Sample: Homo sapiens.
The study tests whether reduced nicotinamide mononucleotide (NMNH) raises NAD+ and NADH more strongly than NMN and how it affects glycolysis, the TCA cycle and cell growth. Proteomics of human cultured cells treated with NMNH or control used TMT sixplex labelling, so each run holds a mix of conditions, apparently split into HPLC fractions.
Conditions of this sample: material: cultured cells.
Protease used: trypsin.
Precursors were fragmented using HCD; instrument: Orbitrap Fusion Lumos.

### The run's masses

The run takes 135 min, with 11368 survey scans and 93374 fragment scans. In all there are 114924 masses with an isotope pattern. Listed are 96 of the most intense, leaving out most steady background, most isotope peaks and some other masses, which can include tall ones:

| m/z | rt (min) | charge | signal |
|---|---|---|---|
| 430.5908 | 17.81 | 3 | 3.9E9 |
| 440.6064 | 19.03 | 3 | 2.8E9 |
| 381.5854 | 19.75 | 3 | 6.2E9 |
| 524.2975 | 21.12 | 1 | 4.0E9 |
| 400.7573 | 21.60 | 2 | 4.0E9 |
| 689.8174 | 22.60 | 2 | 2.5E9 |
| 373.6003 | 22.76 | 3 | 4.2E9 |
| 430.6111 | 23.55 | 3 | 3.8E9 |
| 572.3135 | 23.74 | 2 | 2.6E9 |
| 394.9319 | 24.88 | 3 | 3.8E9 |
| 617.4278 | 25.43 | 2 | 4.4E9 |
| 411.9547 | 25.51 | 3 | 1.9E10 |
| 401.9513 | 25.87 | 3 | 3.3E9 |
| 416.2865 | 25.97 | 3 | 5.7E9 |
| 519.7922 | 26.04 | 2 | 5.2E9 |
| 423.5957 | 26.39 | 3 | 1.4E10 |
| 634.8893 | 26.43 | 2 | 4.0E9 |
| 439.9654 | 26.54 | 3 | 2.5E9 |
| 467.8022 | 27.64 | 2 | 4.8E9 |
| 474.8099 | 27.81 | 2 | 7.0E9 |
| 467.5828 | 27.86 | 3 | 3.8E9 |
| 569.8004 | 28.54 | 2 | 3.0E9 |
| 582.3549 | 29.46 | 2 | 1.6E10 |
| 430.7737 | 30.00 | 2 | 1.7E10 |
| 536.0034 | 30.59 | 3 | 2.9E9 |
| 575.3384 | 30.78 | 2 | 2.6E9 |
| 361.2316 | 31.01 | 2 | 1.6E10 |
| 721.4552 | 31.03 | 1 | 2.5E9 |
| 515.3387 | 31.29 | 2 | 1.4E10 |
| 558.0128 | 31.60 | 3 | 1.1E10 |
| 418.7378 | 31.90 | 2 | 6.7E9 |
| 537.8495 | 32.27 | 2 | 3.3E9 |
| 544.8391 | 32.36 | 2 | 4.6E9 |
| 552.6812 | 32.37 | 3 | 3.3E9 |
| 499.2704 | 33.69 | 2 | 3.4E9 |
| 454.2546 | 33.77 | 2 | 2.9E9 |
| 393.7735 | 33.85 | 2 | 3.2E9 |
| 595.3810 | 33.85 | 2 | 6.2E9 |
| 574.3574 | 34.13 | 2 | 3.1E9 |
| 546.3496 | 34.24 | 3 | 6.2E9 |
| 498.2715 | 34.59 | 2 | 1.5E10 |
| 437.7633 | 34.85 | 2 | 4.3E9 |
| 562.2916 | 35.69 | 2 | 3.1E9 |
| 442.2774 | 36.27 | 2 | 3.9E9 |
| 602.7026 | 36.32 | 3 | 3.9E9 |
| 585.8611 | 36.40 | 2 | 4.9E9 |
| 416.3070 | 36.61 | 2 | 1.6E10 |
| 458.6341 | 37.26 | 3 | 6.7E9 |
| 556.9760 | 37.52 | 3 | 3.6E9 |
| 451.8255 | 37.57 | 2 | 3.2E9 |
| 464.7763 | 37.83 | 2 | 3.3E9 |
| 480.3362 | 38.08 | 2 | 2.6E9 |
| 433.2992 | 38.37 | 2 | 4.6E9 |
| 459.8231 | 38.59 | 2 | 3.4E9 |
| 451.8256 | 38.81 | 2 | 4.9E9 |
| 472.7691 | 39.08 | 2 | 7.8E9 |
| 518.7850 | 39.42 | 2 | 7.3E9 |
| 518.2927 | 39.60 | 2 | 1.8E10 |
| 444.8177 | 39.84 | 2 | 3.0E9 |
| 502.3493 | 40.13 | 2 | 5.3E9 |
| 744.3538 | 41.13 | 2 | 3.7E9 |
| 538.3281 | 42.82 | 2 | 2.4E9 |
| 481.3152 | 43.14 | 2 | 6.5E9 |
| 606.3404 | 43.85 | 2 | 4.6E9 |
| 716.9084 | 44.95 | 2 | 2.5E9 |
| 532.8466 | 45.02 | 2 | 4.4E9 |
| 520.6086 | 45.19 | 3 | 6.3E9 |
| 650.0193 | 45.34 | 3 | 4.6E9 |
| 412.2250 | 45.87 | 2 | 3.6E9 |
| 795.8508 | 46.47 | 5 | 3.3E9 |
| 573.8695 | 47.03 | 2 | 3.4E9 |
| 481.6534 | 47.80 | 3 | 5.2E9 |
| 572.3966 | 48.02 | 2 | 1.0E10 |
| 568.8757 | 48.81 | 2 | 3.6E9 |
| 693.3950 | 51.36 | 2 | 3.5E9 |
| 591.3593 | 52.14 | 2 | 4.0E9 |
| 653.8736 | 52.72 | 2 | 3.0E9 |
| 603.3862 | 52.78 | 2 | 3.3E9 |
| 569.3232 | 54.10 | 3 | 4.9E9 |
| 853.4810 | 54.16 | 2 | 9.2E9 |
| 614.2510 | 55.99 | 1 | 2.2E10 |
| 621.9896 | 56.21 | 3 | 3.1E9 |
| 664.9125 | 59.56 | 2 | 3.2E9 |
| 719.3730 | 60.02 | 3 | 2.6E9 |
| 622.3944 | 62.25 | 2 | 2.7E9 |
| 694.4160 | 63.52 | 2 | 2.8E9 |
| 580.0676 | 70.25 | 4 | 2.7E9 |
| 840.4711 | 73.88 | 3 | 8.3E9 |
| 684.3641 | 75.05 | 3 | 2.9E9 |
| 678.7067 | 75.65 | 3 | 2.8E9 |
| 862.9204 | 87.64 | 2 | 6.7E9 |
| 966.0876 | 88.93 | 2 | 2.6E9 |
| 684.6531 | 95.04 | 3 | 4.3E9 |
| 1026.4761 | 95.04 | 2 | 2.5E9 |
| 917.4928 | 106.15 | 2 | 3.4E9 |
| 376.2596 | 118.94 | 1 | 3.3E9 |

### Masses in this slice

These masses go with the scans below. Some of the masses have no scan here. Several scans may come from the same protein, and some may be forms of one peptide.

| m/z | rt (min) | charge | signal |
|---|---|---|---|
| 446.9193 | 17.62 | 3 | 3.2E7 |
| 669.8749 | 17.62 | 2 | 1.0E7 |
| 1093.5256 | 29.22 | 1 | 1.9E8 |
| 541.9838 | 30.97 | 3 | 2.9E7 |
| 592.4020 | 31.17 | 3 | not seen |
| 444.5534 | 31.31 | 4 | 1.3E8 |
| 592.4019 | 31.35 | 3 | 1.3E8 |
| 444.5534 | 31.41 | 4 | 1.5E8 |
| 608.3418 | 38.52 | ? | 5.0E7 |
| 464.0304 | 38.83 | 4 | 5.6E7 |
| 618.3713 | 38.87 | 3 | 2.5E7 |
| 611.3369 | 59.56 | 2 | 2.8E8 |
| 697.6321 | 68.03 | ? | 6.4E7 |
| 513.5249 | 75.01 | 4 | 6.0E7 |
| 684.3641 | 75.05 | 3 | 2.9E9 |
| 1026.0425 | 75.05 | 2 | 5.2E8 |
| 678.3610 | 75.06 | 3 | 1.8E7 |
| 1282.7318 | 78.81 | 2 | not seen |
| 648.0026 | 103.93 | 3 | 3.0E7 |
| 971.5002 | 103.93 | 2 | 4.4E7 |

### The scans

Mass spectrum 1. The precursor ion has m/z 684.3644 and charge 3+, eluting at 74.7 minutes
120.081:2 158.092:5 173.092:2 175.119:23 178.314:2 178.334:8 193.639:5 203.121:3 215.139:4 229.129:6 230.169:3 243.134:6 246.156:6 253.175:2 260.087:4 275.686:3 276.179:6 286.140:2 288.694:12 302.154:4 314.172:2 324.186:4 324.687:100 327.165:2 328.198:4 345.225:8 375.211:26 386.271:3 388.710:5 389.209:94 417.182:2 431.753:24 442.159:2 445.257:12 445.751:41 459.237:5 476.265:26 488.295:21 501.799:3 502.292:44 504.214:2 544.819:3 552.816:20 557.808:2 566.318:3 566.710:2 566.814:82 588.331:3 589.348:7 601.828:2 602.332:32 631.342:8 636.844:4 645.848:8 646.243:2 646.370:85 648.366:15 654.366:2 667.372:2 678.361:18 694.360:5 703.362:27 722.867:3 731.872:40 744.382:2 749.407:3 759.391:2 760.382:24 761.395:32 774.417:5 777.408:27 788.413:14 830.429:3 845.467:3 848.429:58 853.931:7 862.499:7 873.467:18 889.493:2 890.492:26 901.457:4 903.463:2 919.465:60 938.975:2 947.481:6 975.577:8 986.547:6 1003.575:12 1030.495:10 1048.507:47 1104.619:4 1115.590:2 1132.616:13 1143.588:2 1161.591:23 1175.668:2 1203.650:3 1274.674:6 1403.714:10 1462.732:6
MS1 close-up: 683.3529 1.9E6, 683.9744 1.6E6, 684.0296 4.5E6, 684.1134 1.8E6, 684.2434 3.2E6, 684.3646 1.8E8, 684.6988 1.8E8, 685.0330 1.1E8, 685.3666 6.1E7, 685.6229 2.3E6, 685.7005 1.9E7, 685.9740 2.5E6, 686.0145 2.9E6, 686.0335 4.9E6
Assignments:
mz,ion
175.119,y1 +R
246.156,y2 +A
345.225,y3 +V
476.265,y4 +M
589.348,y5 +I
646.370,y6 +G
761.395,y7 +D
848.429,y8 +S
919.465,y9 +A
1048.507,y10 +E
1161.591,y11 +L
1274.674,y12 +I
1403.714,y13 +E
386.271,b1 +(+229.16)-R
193.639,b1++
648.366,b3 +FD
324.687,b3++
777.408,b4 +E
389.209,b4++
890.492,b5 +I
445.751,b5++
1003.575,b6 +L
502.292,b6++
1132.616,b7 +E
566.814,b7++
1203.650,b8 +A
602.332,b8++
645.848,b9++ +S
703.362,b10++ +D
1462.732,b11 +G
731.872,b11++
788.413,b12++ +I
853.931,b13++ +M
903.463,b14++ +V
158.092,y1-NH3
229.129,y2-NH3
328.198,y3-NH3
459.237,y4-NH3
901.457,y9-H2O
1030.495,y10-H2O
1143.588,y11-H2O
631.342,b3-NH3
759.391,b4-H2O
760.382,b4-NH3
873.467,b5-NH3
986.547,b6-NH3
1115.590,b7-NH3
557.808,b7-H2O++
636.844,b9-H2O++
694.360,b10-H2O++
722.867,b11-H2O++
862.499,a5
975.577,a6
1104.619,a7
1175.668,a8
678.361,p-H2O+++
215.139,internal-EI-CO
243.134,internal-EI
260.087,internal-SDG
286.140,internal-DGI
302.154,internal-GIM
314.172,internal-LEA
417.182,internal-DGIM
120.081,Imm-F
230.169,tag ion
Assignment: (+229.16)-RFDEILEASDGIMVAR (confidence 99%)
From: Pyruvate kinase PKM (PKM, P14618)

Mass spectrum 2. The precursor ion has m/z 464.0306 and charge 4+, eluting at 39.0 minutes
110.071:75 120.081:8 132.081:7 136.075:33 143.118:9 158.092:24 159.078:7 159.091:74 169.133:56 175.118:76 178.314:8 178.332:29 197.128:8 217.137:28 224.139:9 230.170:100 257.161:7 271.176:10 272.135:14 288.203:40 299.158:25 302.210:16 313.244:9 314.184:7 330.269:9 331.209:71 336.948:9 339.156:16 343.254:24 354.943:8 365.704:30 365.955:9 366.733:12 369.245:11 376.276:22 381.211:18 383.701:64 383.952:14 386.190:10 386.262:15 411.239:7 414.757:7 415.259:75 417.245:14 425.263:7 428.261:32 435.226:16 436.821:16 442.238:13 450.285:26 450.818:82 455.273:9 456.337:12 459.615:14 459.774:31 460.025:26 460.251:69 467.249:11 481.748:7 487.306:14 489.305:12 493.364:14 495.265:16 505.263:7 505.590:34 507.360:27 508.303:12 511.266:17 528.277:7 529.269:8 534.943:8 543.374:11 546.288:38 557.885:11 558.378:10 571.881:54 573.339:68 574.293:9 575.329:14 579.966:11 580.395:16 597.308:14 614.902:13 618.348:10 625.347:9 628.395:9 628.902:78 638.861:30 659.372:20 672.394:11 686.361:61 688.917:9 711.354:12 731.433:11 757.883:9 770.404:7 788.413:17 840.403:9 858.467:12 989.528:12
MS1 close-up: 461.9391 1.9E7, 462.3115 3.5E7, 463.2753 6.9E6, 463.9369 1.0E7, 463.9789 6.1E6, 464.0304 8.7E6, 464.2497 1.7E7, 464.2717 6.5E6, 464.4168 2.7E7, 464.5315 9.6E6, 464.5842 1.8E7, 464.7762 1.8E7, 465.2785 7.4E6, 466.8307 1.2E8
Assignments:
mz,ion
175.118,y1 +R
331.209,y3 +GV
460.251,y4 +E
597.308,y5 +H
299.158,y5++
711.354,y6 +N
840.403,y7 +E
343.254,b1 +(+229.16)-I
456.337,b2 +I
543.374,b3 +S
450.818,b4++ +K(+229.16)
507.360,b5++ +I
571.881,b6++ +E
628.902,b7++ +N
508.303,b9+++ +HE
158.092,y1-NH3
257.161,y2-NH3
314.184,y3-NH3
442.238,y4-H2O
688.917,b8-NH3++
459.774,p-NH3++++
558.378,internal-ISK(+229.16)
110.071,Imm-H
230.170,tag ion
460.025,p-NH3++++ iso1
Assignment: (+229.16)-IISK(+229.16)IENHEGVR (confidence 99%)
From: Pyruvate kinase PKM (PKM, P14618)

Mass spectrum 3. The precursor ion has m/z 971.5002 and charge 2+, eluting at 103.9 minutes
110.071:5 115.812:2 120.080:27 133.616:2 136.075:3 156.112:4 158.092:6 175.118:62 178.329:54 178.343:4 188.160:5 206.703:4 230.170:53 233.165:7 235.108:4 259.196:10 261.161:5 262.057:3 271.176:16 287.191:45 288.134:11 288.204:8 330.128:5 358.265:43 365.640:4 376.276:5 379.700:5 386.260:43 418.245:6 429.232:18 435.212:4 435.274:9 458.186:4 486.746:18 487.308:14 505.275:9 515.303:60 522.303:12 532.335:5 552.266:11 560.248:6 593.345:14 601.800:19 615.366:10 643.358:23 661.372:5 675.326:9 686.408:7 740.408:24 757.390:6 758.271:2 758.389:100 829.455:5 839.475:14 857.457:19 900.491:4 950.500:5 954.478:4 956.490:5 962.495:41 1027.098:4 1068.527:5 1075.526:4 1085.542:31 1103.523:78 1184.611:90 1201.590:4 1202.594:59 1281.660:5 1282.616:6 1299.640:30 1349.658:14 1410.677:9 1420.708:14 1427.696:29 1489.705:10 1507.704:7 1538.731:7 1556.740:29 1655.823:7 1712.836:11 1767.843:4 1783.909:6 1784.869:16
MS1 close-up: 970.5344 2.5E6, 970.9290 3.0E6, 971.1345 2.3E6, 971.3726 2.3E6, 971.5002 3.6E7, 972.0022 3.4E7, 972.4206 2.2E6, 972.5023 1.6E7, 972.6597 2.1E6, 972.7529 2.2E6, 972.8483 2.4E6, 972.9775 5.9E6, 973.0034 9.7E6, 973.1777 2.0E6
Assignments:
mz,ion
175.118,y1 +R
288.204,y2 +I
435.274,y3 +F
522.303,y4 +S
593.345,y5 +A
740.408,y6 +F
839.475,y7 +V
1085.542,y9 +DM
1184.611,y10 +V
1299.640,y11 +D
1427.696,y12 +Q
1556.740,y13 +E
1655.823,y14 +V
287.191,b1 +(+229.16)-G
386.260,b2 +V
515.303,b3 +E
643.358,b4 +Q
758.389,b5 +D
857.457,b6 +V
1103.523,b8 +DM
1202.594,b9 +V
1349.658,b10 +F
1420.708,b11 +A
158.092,y1-NH3
271.176,y2-NH3
418.245,y3-NH3
505.275,y4-NH3
1068.527,y9-NH3
1282.616,y11-NH3
1410.677,y12-NH3
1538.731,y13-H2O
954.478,b7-H2O
1489.705,b12-H2O
259.196,a1
358.265,a2
487.308,a3
615.366,a4
1075.526,a8
962.495,p-H2O++
233.165,internal-FI-CO
235.108,internal-SF
261.161,internal-FI
330.128,internal-DVD
458.186,internal-QDVD
120.080,Imm-F
230.170,tag ion
Assignment: (+229.16)-GVEQDVDMVFASFIR (confidence 99%)
From: Pyruvate kinase PKM (PKM, P14618)

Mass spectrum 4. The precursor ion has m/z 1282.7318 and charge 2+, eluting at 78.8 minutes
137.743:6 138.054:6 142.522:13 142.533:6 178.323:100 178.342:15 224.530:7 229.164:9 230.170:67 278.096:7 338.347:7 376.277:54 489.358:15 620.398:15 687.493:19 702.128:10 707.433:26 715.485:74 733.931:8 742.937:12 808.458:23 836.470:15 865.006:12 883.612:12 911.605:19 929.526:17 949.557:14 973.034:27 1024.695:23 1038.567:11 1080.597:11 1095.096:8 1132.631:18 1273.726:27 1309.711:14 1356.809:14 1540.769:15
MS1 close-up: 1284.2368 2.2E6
Assignments:
mz,ion
376.277,y1 +K(+229.16)
489.358,y2 +I
620.398,y3 +M
707.433,y4 +S
836.470,y5 +E
949.557,y6 +L
1080.597,y7 +M
1309.711,y9 +TQ
1540.769,y11 +C(+57.02)A
1132.631,y16++
715.485,b3 +(+229.16)-AGK(+229.16)
911.605,b5 +PV
1024.695,b6 +I
1356.809,b9 +C(+57.02)AT
742.937,b10++ +Q
808.458,b11++ +M
865.006,b12++ +L
929.526,b13++ +E
973.034,b14++ +S
1038.567,b15++ +M
1095.096,b16++ +I
733.931,b10-H2O++
687.493,a3
883.612,a5
1273.726,p-H2O++
230.170,tag ion
Assignment: (+229.16)-AGK(+229.16)PVIC(+57.02)ATQMLESMIK(+229.16) (confidence 99%)
From: Pyruvate kinase PKM (PKM, P14618)

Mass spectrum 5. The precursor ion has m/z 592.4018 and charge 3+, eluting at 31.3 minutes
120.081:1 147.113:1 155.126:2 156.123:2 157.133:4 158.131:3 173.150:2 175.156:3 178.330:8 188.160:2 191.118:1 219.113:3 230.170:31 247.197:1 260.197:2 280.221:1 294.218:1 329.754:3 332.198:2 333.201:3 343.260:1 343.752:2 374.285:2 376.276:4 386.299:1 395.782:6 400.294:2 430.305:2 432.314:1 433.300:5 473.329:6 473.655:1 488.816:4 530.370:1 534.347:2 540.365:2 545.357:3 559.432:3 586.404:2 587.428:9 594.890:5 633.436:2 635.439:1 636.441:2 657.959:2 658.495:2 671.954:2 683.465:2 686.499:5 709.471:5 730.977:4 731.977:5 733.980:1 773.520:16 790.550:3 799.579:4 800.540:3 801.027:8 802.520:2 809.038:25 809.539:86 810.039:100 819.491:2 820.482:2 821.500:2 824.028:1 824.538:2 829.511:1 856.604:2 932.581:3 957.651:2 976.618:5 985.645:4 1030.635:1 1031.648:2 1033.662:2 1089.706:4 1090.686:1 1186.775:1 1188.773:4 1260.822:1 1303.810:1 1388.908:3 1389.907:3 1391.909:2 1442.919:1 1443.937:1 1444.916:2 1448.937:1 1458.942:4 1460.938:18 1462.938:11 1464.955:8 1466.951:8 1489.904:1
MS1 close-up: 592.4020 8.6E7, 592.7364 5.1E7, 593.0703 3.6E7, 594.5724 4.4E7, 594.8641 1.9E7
Assignments:
mz,ion
376.276,y1 +K(+229.16)
433.300,y2 +G
790.550,y3 +K(+229.16)
395.782,y3++
976.618,y5 +GE
488.816,y5++
1089.706,y6 +L
545.357,y6++
1188.773,y7 +V
594.890,y7++
587.428,b1 +(+229.16)-K(+229.16)
294.218,b1++
686.499,b2 +V
343.752,b2++
799.579,b3 +L
400.294,b3++
856.604,b4 +G
985.645,b5 +E
671.954,b6++ +K(+229.16)
559.432,a1
957.651,a5
586.404,p-H2O+++
230.170,tag ion
Assignment: (+229.16)-K(+229.16)VLGEK(+229.16)GK(+229.16) (confidence 99%)
From: Pyruvate kinase PKM (PKM, P14618)

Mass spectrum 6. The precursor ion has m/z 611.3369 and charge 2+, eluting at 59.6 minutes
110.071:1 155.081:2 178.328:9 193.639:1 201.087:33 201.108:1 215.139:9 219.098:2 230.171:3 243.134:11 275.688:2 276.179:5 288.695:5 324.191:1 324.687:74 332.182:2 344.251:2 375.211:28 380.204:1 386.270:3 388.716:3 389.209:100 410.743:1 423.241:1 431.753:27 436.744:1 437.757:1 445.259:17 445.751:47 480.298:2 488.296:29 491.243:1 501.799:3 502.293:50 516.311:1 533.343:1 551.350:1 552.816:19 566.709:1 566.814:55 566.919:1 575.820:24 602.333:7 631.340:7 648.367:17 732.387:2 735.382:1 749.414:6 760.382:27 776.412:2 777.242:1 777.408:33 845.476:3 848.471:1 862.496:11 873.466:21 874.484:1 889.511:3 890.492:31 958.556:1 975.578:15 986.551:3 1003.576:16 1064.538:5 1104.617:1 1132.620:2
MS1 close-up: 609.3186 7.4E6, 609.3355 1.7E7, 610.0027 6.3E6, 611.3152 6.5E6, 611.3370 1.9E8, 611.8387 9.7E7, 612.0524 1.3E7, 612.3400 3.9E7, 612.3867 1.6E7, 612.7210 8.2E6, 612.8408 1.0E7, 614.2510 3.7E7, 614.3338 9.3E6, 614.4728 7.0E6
Compared with scan 1, the neutral mass is about 829.41 Da lighter. Shared peaks include that scan's b4, b4++, b5, b5++, b6, b6++, b7 and b7++. Shifted by that mass: scan 1's y10 to 219.098 (y2 here), y11 to 332.182 (y3 here).
Assignments:
mz,ion
219.098,y2 +EA
332.182,y3 +L
386.270,b1 +(+229.16)-R
533.343,b2 +F
648.367,b3 +D
777.408,b4 +E
389.209,b4++
890.492,b5 +I
445.751,b5++
1003.576,b6 +L
502.293,b6++
1132.620,b7 +E
566.814,b7++
201.087,y2-H2O
516.311,b2-NH3
631.340,b3-NH3
760.382,b4-NH3
380.204,b4-H2O++
873.466,b5-NH3
436.744,b5-H2O++
986.551,b6-NH3
749.414,a4
862.496,a5
975.578,a6
602.333,p-H2O++
215.139,internal-EI-CO
243.134,internal-EI
230.171,tag ion
Assignment: (+229.16)-RFDEILEA (confidence 99%)
From: Pyruvate kinase PKM (PKM, P14618)

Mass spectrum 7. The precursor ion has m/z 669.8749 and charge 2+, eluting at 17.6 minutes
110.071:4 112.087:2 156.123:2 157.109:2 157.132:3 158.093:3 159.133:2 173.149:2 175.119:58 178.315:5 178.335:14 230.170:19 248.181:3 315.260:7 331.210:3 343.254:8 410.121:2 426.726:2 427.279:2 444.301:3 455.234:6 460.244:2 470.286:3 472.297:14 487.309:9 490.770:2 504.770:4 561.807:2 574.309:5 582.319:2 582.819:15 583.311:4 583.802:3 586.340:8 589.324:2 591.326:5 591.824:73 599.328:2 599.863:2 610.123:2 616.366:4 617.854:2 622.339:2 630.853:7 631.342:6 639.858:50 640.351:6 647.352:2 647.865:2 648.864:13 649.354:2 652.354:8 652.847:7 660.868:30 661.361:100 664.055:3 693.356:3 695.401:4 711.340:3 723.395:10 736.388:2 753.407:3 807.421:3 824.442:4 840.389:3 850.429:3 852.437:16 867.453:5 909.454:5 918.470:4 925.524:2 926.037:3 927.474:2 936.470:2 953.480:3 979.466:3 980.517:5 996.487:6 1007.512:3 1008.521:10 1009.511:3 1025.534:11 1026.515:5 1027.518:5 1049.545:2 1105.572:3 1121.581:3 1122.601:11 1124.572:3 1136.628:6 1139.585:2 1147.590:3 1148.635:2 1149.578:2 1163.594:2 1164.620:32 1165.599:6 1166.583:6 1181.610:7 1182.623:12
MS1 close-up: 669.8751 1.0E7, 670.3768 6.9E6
Assignments:
mz,ion
175.119,y1 +R
487.309,y4 +GVR
753.407,y6 +HE
867.453,y7 +N
996.487,y8 +E
343.254,b1 +(+229.16)-I
472.297,b2 +E
586.340,b3 +N
723.395,b4 +H
852.437,b5 +E
426.726,b5++
909.454,b6 +G
455.234,b6++
1008.521,b7 +V
504.770,b7++
1164.620,b8 +R
582.819,b8++
157.109,y1-H2O
158.093,y1-NH3
470.286,y4-NH3
599.328,y5-NH3
736.388,y6-NH3
850.429,y7-NH3
979.466,y8-NH3
1147.590,b8-NH3
574.309,b8-NH3++
315.260,a1
444.301,a2
695.401,a4
824.442,a5
1136.628,a8
660.868,p-H2O++
661.361,p-NH3++
110.071,Imm-H
112.087,Imm-R-NH3
230.170,tag ion
Assignment: (+229.16)-IENHEGVRR (confidence 99%)
From: Pyruvate kinase PKM (PKM, P14618)

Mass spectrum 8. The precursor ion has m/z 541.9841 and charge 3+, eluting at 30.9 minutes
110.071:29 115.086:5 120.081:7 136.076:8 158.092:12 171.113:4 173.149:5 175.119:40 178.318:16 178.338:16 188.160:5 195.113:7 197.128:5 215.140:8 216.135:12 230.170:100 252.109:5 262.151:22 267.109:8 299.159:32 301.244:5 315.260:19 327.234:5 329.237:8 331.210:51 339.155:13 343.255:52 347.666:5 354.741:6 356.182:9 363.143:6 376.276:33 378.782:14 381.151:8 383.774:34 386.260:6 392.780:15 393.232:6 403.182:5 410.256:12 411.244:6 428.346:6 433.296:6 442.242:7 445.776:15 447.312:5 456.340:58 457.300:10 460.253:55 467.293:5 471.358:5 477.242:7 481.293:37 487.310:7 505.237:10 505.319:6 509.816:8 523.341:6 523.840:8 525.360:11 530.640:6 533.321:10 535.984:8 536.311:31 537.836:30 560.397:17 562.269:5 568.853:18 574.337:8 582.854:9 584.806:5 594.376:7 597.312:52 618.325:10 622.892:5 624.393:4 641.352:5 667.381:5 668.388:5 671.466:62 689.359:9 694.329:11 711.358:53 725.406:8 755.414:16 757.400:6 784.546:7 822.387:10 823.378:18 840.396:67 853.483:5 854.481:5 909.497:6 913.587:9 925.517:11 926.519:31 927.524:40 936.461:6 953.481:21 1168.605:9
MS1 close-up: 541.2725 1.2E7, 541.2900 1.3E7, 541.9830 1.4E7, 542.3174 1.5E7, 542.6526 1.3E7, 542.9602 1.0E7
Compared with scan 2, this peptide measures about 229.16 Da lighter. Shared peaks include scan 2's y1, y3, y4, y5, y5++, y6 and y7. Shifted by that mass, divided by the ion's charge: that scan's b5++ to 392.780, b6++ to 457.300.
Assignments:
mz,ion
175.119,y1 +R
331.210,y3 +GV
460.253,y4 +E
597.312,y5 +H
299.159,y5++
711.358,y6 +N
356.182,y6++
840.396,y7 +E
953.481,y8 +I
477.242,y8++
671.466,b4
784.546,b5 +I
392.780,b5++
913.587,b6 +E
457.300,b6++
582.854,b8++ +NH
158.092,y1-NH3
442.242,y4-H2O
694.329,y6-NH3
347.666,y6-NH3++
822.387,y7-H2O
823.378,y7-NH3
936.461,y8-NH3
327.234,b4-H2O++
383.774,b5-H2O++
505.319,b7-H2O++
574.337,b8-NH3++
535.984,p-H2O+++
536.311,p-NH3+++
252.109,internal-NH
267.109,internal-HE
363.143,internal-ENH-H2O
381.151,internal-ENH
110.071,Imm-H
230.170,tag ion
Assignment: IISK(+229.16)IENHEGVR (confidence 99%)
From: Pyruvate kinase PKM (PKM, P14618)

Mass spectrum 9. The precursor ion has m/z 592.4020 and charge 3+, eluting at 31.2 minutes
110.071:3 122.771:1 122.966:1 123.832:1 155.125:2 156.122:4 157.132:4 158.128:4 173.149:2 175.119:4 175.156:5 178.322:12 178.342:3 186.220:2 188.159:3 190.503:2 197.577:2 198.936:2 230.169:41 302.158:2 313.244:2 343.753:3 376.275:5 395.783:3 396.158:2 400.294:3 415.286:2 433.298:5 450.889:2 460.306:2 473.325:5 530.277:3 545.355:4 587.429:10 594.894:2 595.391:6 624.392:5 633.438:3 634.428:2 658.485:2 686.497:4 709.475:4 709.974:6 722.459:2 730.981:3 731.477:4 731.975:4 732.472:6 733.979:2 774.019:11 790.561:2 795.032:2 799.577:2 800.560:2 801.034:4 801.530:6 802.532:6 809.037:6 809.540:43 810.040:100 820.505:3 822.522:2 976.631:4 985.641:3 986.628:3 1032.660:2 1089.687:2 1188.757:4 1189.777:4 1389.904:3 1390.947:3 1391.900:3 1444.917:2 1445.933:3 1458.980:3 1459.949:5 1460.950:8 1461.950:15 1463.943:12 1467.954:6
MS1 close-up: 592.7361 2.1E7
Same precursor as scan 5 and at about the same time. The peaks in common include scan 5's y2, y3, y3++, y5, y6, y6++, y7 and y7++.
Assignments:
mz,ion
376.275,y1 +K(+229.16)
433.298,y2 +G
790.561,y3 +K(+229.16)
395.783,y3++
460.306,y4++ +E
976.631,y5 +G
1089.687,y6 +L
545.355,y6++
1188.757,y7 +V
594.894,y7++
587.429,b1 +(+229.16)-K(+229.16)
686.497,b2 +V
343.753,b2++
799.577,b3 +L
400.294,b3++
985.641,b5 +GE
415.286,y2-H2O
230.169,tag ion
Assignment: (+229.16)-K(+229.16)VLGEK(+229.16)GK(+229.16) (confidence 90%)
From: Pyruvate kinase PKM (PKM, P14618)

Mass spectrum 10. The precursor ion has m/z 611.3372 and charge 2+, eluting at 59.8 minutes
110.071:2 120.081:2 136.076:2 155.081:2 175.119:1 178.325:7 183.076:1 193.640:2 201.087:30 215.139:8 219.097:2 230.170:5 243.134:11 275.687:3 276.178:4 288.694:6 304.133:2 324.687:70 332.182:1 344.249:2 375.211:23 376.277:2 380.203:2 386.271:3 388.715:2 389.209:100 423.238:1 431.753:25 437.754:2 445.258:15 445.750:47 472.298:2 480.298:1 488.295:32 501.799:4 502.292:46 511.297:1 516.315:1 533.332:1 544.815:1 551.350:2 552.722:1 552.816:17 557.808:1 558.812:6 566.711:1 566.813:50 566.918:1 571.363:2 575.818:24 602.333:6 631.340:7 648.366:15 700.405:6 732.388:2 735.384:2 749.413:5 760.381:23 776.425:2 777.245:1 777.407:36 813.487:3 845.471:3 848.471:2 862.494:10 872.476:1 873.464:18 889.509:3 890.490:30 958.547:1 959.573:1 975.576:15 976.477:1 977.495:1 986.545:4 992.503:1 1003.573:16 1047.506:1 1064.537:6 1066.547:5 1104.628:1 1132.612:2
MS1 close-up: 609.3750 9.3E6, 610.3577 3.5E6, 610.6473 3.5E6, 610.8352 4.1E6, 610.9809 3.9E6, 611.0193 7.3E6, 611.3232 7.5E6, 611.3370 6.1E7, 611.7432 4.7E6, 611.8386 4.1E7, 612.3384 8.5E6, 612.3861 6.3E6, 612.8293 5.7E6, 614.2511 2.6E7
Same precursor as scan 6 and at about the same time. Shared peaks include that scan's b5, b5++, b6, b6++, b7, b7++, y2 and y3.
Assignments:
mz,ion
219.097,y2 +EA
332.182,y3 +L
386.271,b1 +(+229.16)-R
533.332,b2 +F
648.366,b3 +D
777.407,b4 +E
389.209,b4++
890.490,b5 +I
445.750,b5++
1003.573,b6 +L
502.292,b6++
1132.612,b7 +E
566.813,b7++
201.087,y2-H2O
516.315,b2-NH3
631.340,b3-NH3
760.381,b4-NH3
380.203,b4-H2O++
872.476,b5-H2O
873.464,b5-NH3
986.545,b6-NH3
557.808,b7-H2O++
749.413,a4
862.494,a5
975.576,a6
1104.628,a7
602.333,p-H2O++
215.139,internal-EI-CO
243.134,internal-EI
120.081,Imm-F
230.170,tag ion
Assignment: (+229.16)-RFDEILEA (confidence 99%)
From: Pyruvate kinase PKM (PKM, P14618)

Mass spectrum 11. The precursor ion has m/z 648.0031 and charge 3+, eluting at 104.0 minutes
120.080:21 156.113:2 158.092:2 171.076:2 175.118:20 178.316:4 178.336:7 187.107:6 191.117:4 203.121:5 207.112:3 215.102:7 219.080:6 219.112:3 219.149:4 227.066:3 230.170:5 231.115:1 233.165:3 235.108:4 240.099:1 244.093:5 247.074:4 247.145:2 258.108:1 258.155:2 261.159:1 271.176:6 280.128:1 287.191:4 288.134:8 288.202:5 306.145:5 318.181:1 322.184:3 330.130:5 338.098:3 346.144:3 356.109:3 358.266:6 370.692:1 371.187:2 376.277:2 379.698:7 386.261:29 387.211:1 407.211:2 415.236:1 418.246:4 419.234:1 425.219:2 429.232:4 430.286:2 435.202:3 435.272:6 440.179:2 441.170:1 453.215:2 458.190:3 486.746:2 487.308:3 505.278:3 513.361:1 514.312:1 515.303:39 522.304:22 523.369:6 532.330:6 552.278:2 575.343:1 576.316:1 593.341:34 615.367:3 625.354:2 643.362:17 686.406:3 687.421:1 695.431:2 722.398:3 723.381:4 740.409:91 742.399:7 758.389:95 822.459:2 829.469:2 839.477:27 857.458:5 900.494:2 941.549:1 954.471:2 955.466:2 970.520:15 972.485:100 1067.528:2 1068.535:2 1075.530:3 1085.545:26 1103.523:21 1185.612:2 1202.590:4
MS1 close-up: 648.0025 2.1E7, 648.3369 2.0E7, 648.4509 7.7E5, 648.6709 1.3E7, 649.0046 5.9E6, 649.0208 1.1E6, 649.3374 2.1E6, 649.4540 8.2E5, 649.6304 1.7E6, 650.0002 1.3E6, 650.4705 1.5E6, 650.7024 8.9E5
The same neutral mass as scan 3, in a different charge state and at about the same time. The peaks in common include scan 3's y1, y2, y3, y4, y5, y6, y7 and y9.
Assignments:
mz,ion
175.118,y1 +R
288.202,y2 +I
435.272,y3 +F
522.304,y4 +S
593.341,y5 +A
740.409,y6 +F
839.477,y7 +V
970.520,y8 +M
1085.545,y9 +D
287.191,b1 +(+229.16)-G
386.261,b2 +V
515.303,b3 +E
643.362,b4 +Q
758.389,b5 +D
857.458,b6 +V
972.485,b7 +D
1103.523,b8 +M
1202.590,b9 +V
158.092,y1-NH3
271.176,y2-NH3
418.246,y3-NH3
505.278,y4-NH3
576.316,y5-NH3
722.398,y6-H2O
723.381,y6-NH3
822.459,y7-NH3
1067.528,y9-H2O
625.354,b4-H2O
954.471,b7-H2O
955.466,b7-NH3
358.266,a2
487.308,a3
615.367,a4
1075.530,a8
187.107,internal-DV-CO
191.117,internal-FA-CO
203.121,internal-MV-CO
207.112,internal-SF-CO
215.102,internal-DV
219.080,internal-DM-CO
219.112,internal-FA
219.149,internal-VF-CO
231.115,internal-MV
233.165,internal-FI-CO
235.108,internal-SF
240.099,internal-EQ-H2O
244.093,internal-QD
247.074,internal-DM
247.145,internal-VF
258.108,internal-EQ
261.159,internal-FI
288.134,internal-FAS-H2O
306.145,internal-FAS
318.181,internal-VFA
330.130,internal-DVD
346.144,internal-VDM
453.215,internal-FASF
458.190,internal-QDVD
120.080,Imm-F
230.170,tag ion
1068.535,y9-H2O iso1
Assignment: (+229.16)-GVEQDVDMVFASFIR (confidence 99%)
From: Pyruvate kinase PKM (PKM, P14618)

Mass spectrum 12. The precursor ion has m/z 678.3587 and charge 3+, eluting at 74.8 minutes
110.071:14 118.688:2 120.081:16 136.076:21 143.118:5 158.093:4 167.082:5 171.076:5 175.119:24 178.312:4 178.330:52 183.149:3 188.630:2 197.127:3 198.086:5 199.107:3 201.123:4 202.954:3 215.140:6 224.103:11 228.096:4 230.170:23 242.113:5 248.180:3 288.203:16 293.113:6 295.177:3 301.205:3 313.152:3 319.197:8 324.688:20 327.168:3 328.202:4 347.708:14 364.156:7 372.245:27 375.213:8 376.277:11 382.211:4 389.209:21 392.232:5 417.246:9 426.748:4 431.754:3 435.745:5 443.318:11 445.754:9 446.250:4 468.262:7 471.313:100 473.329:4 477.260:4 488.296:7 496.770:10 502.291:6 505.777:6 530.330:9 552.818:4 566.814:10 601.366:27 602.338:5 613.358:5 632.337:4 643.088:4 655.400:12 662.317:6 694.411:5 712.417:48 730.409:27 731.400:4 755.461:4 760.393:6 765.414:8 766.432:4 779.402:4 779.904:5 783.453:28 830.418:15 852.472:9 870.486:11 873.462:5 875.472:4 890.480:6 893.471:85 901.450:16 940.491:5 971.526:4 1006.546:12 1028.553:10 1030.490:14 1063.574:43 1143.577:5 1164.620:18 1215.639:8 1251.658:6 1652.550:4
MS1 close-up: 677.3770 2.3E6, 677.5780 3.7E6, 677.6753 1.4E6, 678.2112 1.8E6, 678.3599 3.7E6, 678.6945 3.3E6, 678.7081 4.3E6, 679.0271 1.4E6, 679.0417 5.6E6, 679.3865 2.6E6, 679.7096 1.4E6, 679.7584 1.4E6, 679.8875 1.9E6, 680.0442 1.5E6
Relative to scan 1, the neutral mass is about 18.02 Da lighter. The peaks in common include that scan's b3++, b4++, b5, b5++, b6++, b7++, b8++ and y1. Shifted by that mass, divided by the ion's charge: scan 1's b12++ to 779.402, y8 to 830.418, y9 to 901.450, y10 to 1030.490, y11 to 1143.577.
Assignments:
mz,ion
175.119,y1 +R
295.177,y5++
830.418,y8 +SD(-18.01)G
901.450,y9 +A
1030.490,y10 +E
1143.577,y11 +L
324.688,b3++ +(+229.16)-RFD
389.209,b4++ +E
890.480,b5 +I
445.754,b5++
502.291,b6++ +L
566.814,b7++ +E
602.338,b8++ +A
779.402,b12++
158.093,y1-NH3
328.202,y3-NH3
760.393,b4-NH3
873.462,b5-NH3
120.081,Imm-F
230.170,tag ion
779.904,b12++ iso1
Assignment: (+229.16)-RFDEILEASD(-18.01)GIMVAR (confidence 60%); (+229.16)-RFDEILEAS(-18.01)DGIMVAR (confidence 30%)
Positional isomers that this scan does not fully resolve.
From: Pyruvate kinase PKM (PKM, P14618)

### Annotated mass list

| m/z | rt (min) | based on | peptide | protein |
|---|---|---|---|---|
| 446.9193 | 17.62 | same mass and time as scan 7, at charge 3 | (+229.16)-IENHEGVRR | PKM |
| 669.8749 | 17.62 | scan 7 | (+229.16)-IENHEGVRR | PKM |
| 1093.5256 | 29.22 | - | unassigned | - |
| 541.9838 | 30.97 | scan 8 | IISK(+229.16)IENHEGVR | PKM |
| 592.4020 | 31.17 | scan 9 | (+229.16)-K(+229.16)VLGEK(+229.16)GK(+229.16) | PKM |
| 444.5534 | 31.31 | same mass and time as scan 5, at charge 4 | (+229.16)-K(+229.16)VLGEK(+229.16)GK(+229.16) | PKM |
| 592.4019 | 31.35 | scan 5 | (+229.16)-K(+229.16)VLGEK(+229.16)GK(+229.16) | PKM |
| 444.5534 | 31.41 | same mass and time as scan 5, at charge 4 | (+229.16)-K(+229.16)VLGEK(+229.16)GK(+229.16) | PKM |
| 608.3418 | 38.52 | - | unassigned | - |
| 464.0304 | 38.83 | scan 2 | (+229.16)-IISK(+229.16)IENHEGVR | PKM |
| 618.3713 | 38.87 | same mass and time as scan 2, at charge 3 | (+229.16)-IISK(+229.16)IENHEGVR | PKM |
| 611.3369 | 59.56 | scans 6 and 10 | (+229.16)-RFDEILEA | PKM |
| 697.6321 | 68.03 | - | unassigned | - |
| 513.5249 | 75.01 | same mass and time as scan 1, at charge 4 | (+229.16)-RFDEILEASDGIMVAR | PKM |
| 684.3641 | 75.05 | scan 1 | (+229.16)-RFDEILEASDGIMVAR | PKM |
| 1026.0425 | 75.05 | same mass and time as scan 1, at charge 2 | (+229.16)-RFDEILEASDGIMVAR | PKM |
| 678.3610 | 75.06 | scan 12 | (+229.16)-RFDEILEASD(-18.01)GIMVAR (site uncertain) | PKM |
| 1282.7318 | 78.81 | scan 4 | (+229.16)-AGK(+229.16)PVIC(+57.02)ATQMLESMIK(+229.16) | PKM |
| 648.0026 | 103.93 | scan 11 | (+229.16)-GVEQDVDMVFASFIR | PKM |
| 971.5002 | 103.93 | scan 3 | (+229.16)-GVEQDVDMVFASFIR | PKM |

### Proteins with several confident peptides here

- Scans 1, 2, 3, 4, 5, 6, 7, 8, 9, 10, 11 and 12: 7 peptides of Pyruvate kinase PKM (PKM, P14618). These scans cover residues 232-246, 256-263, 267-294 and 320-336 of its 531 residues.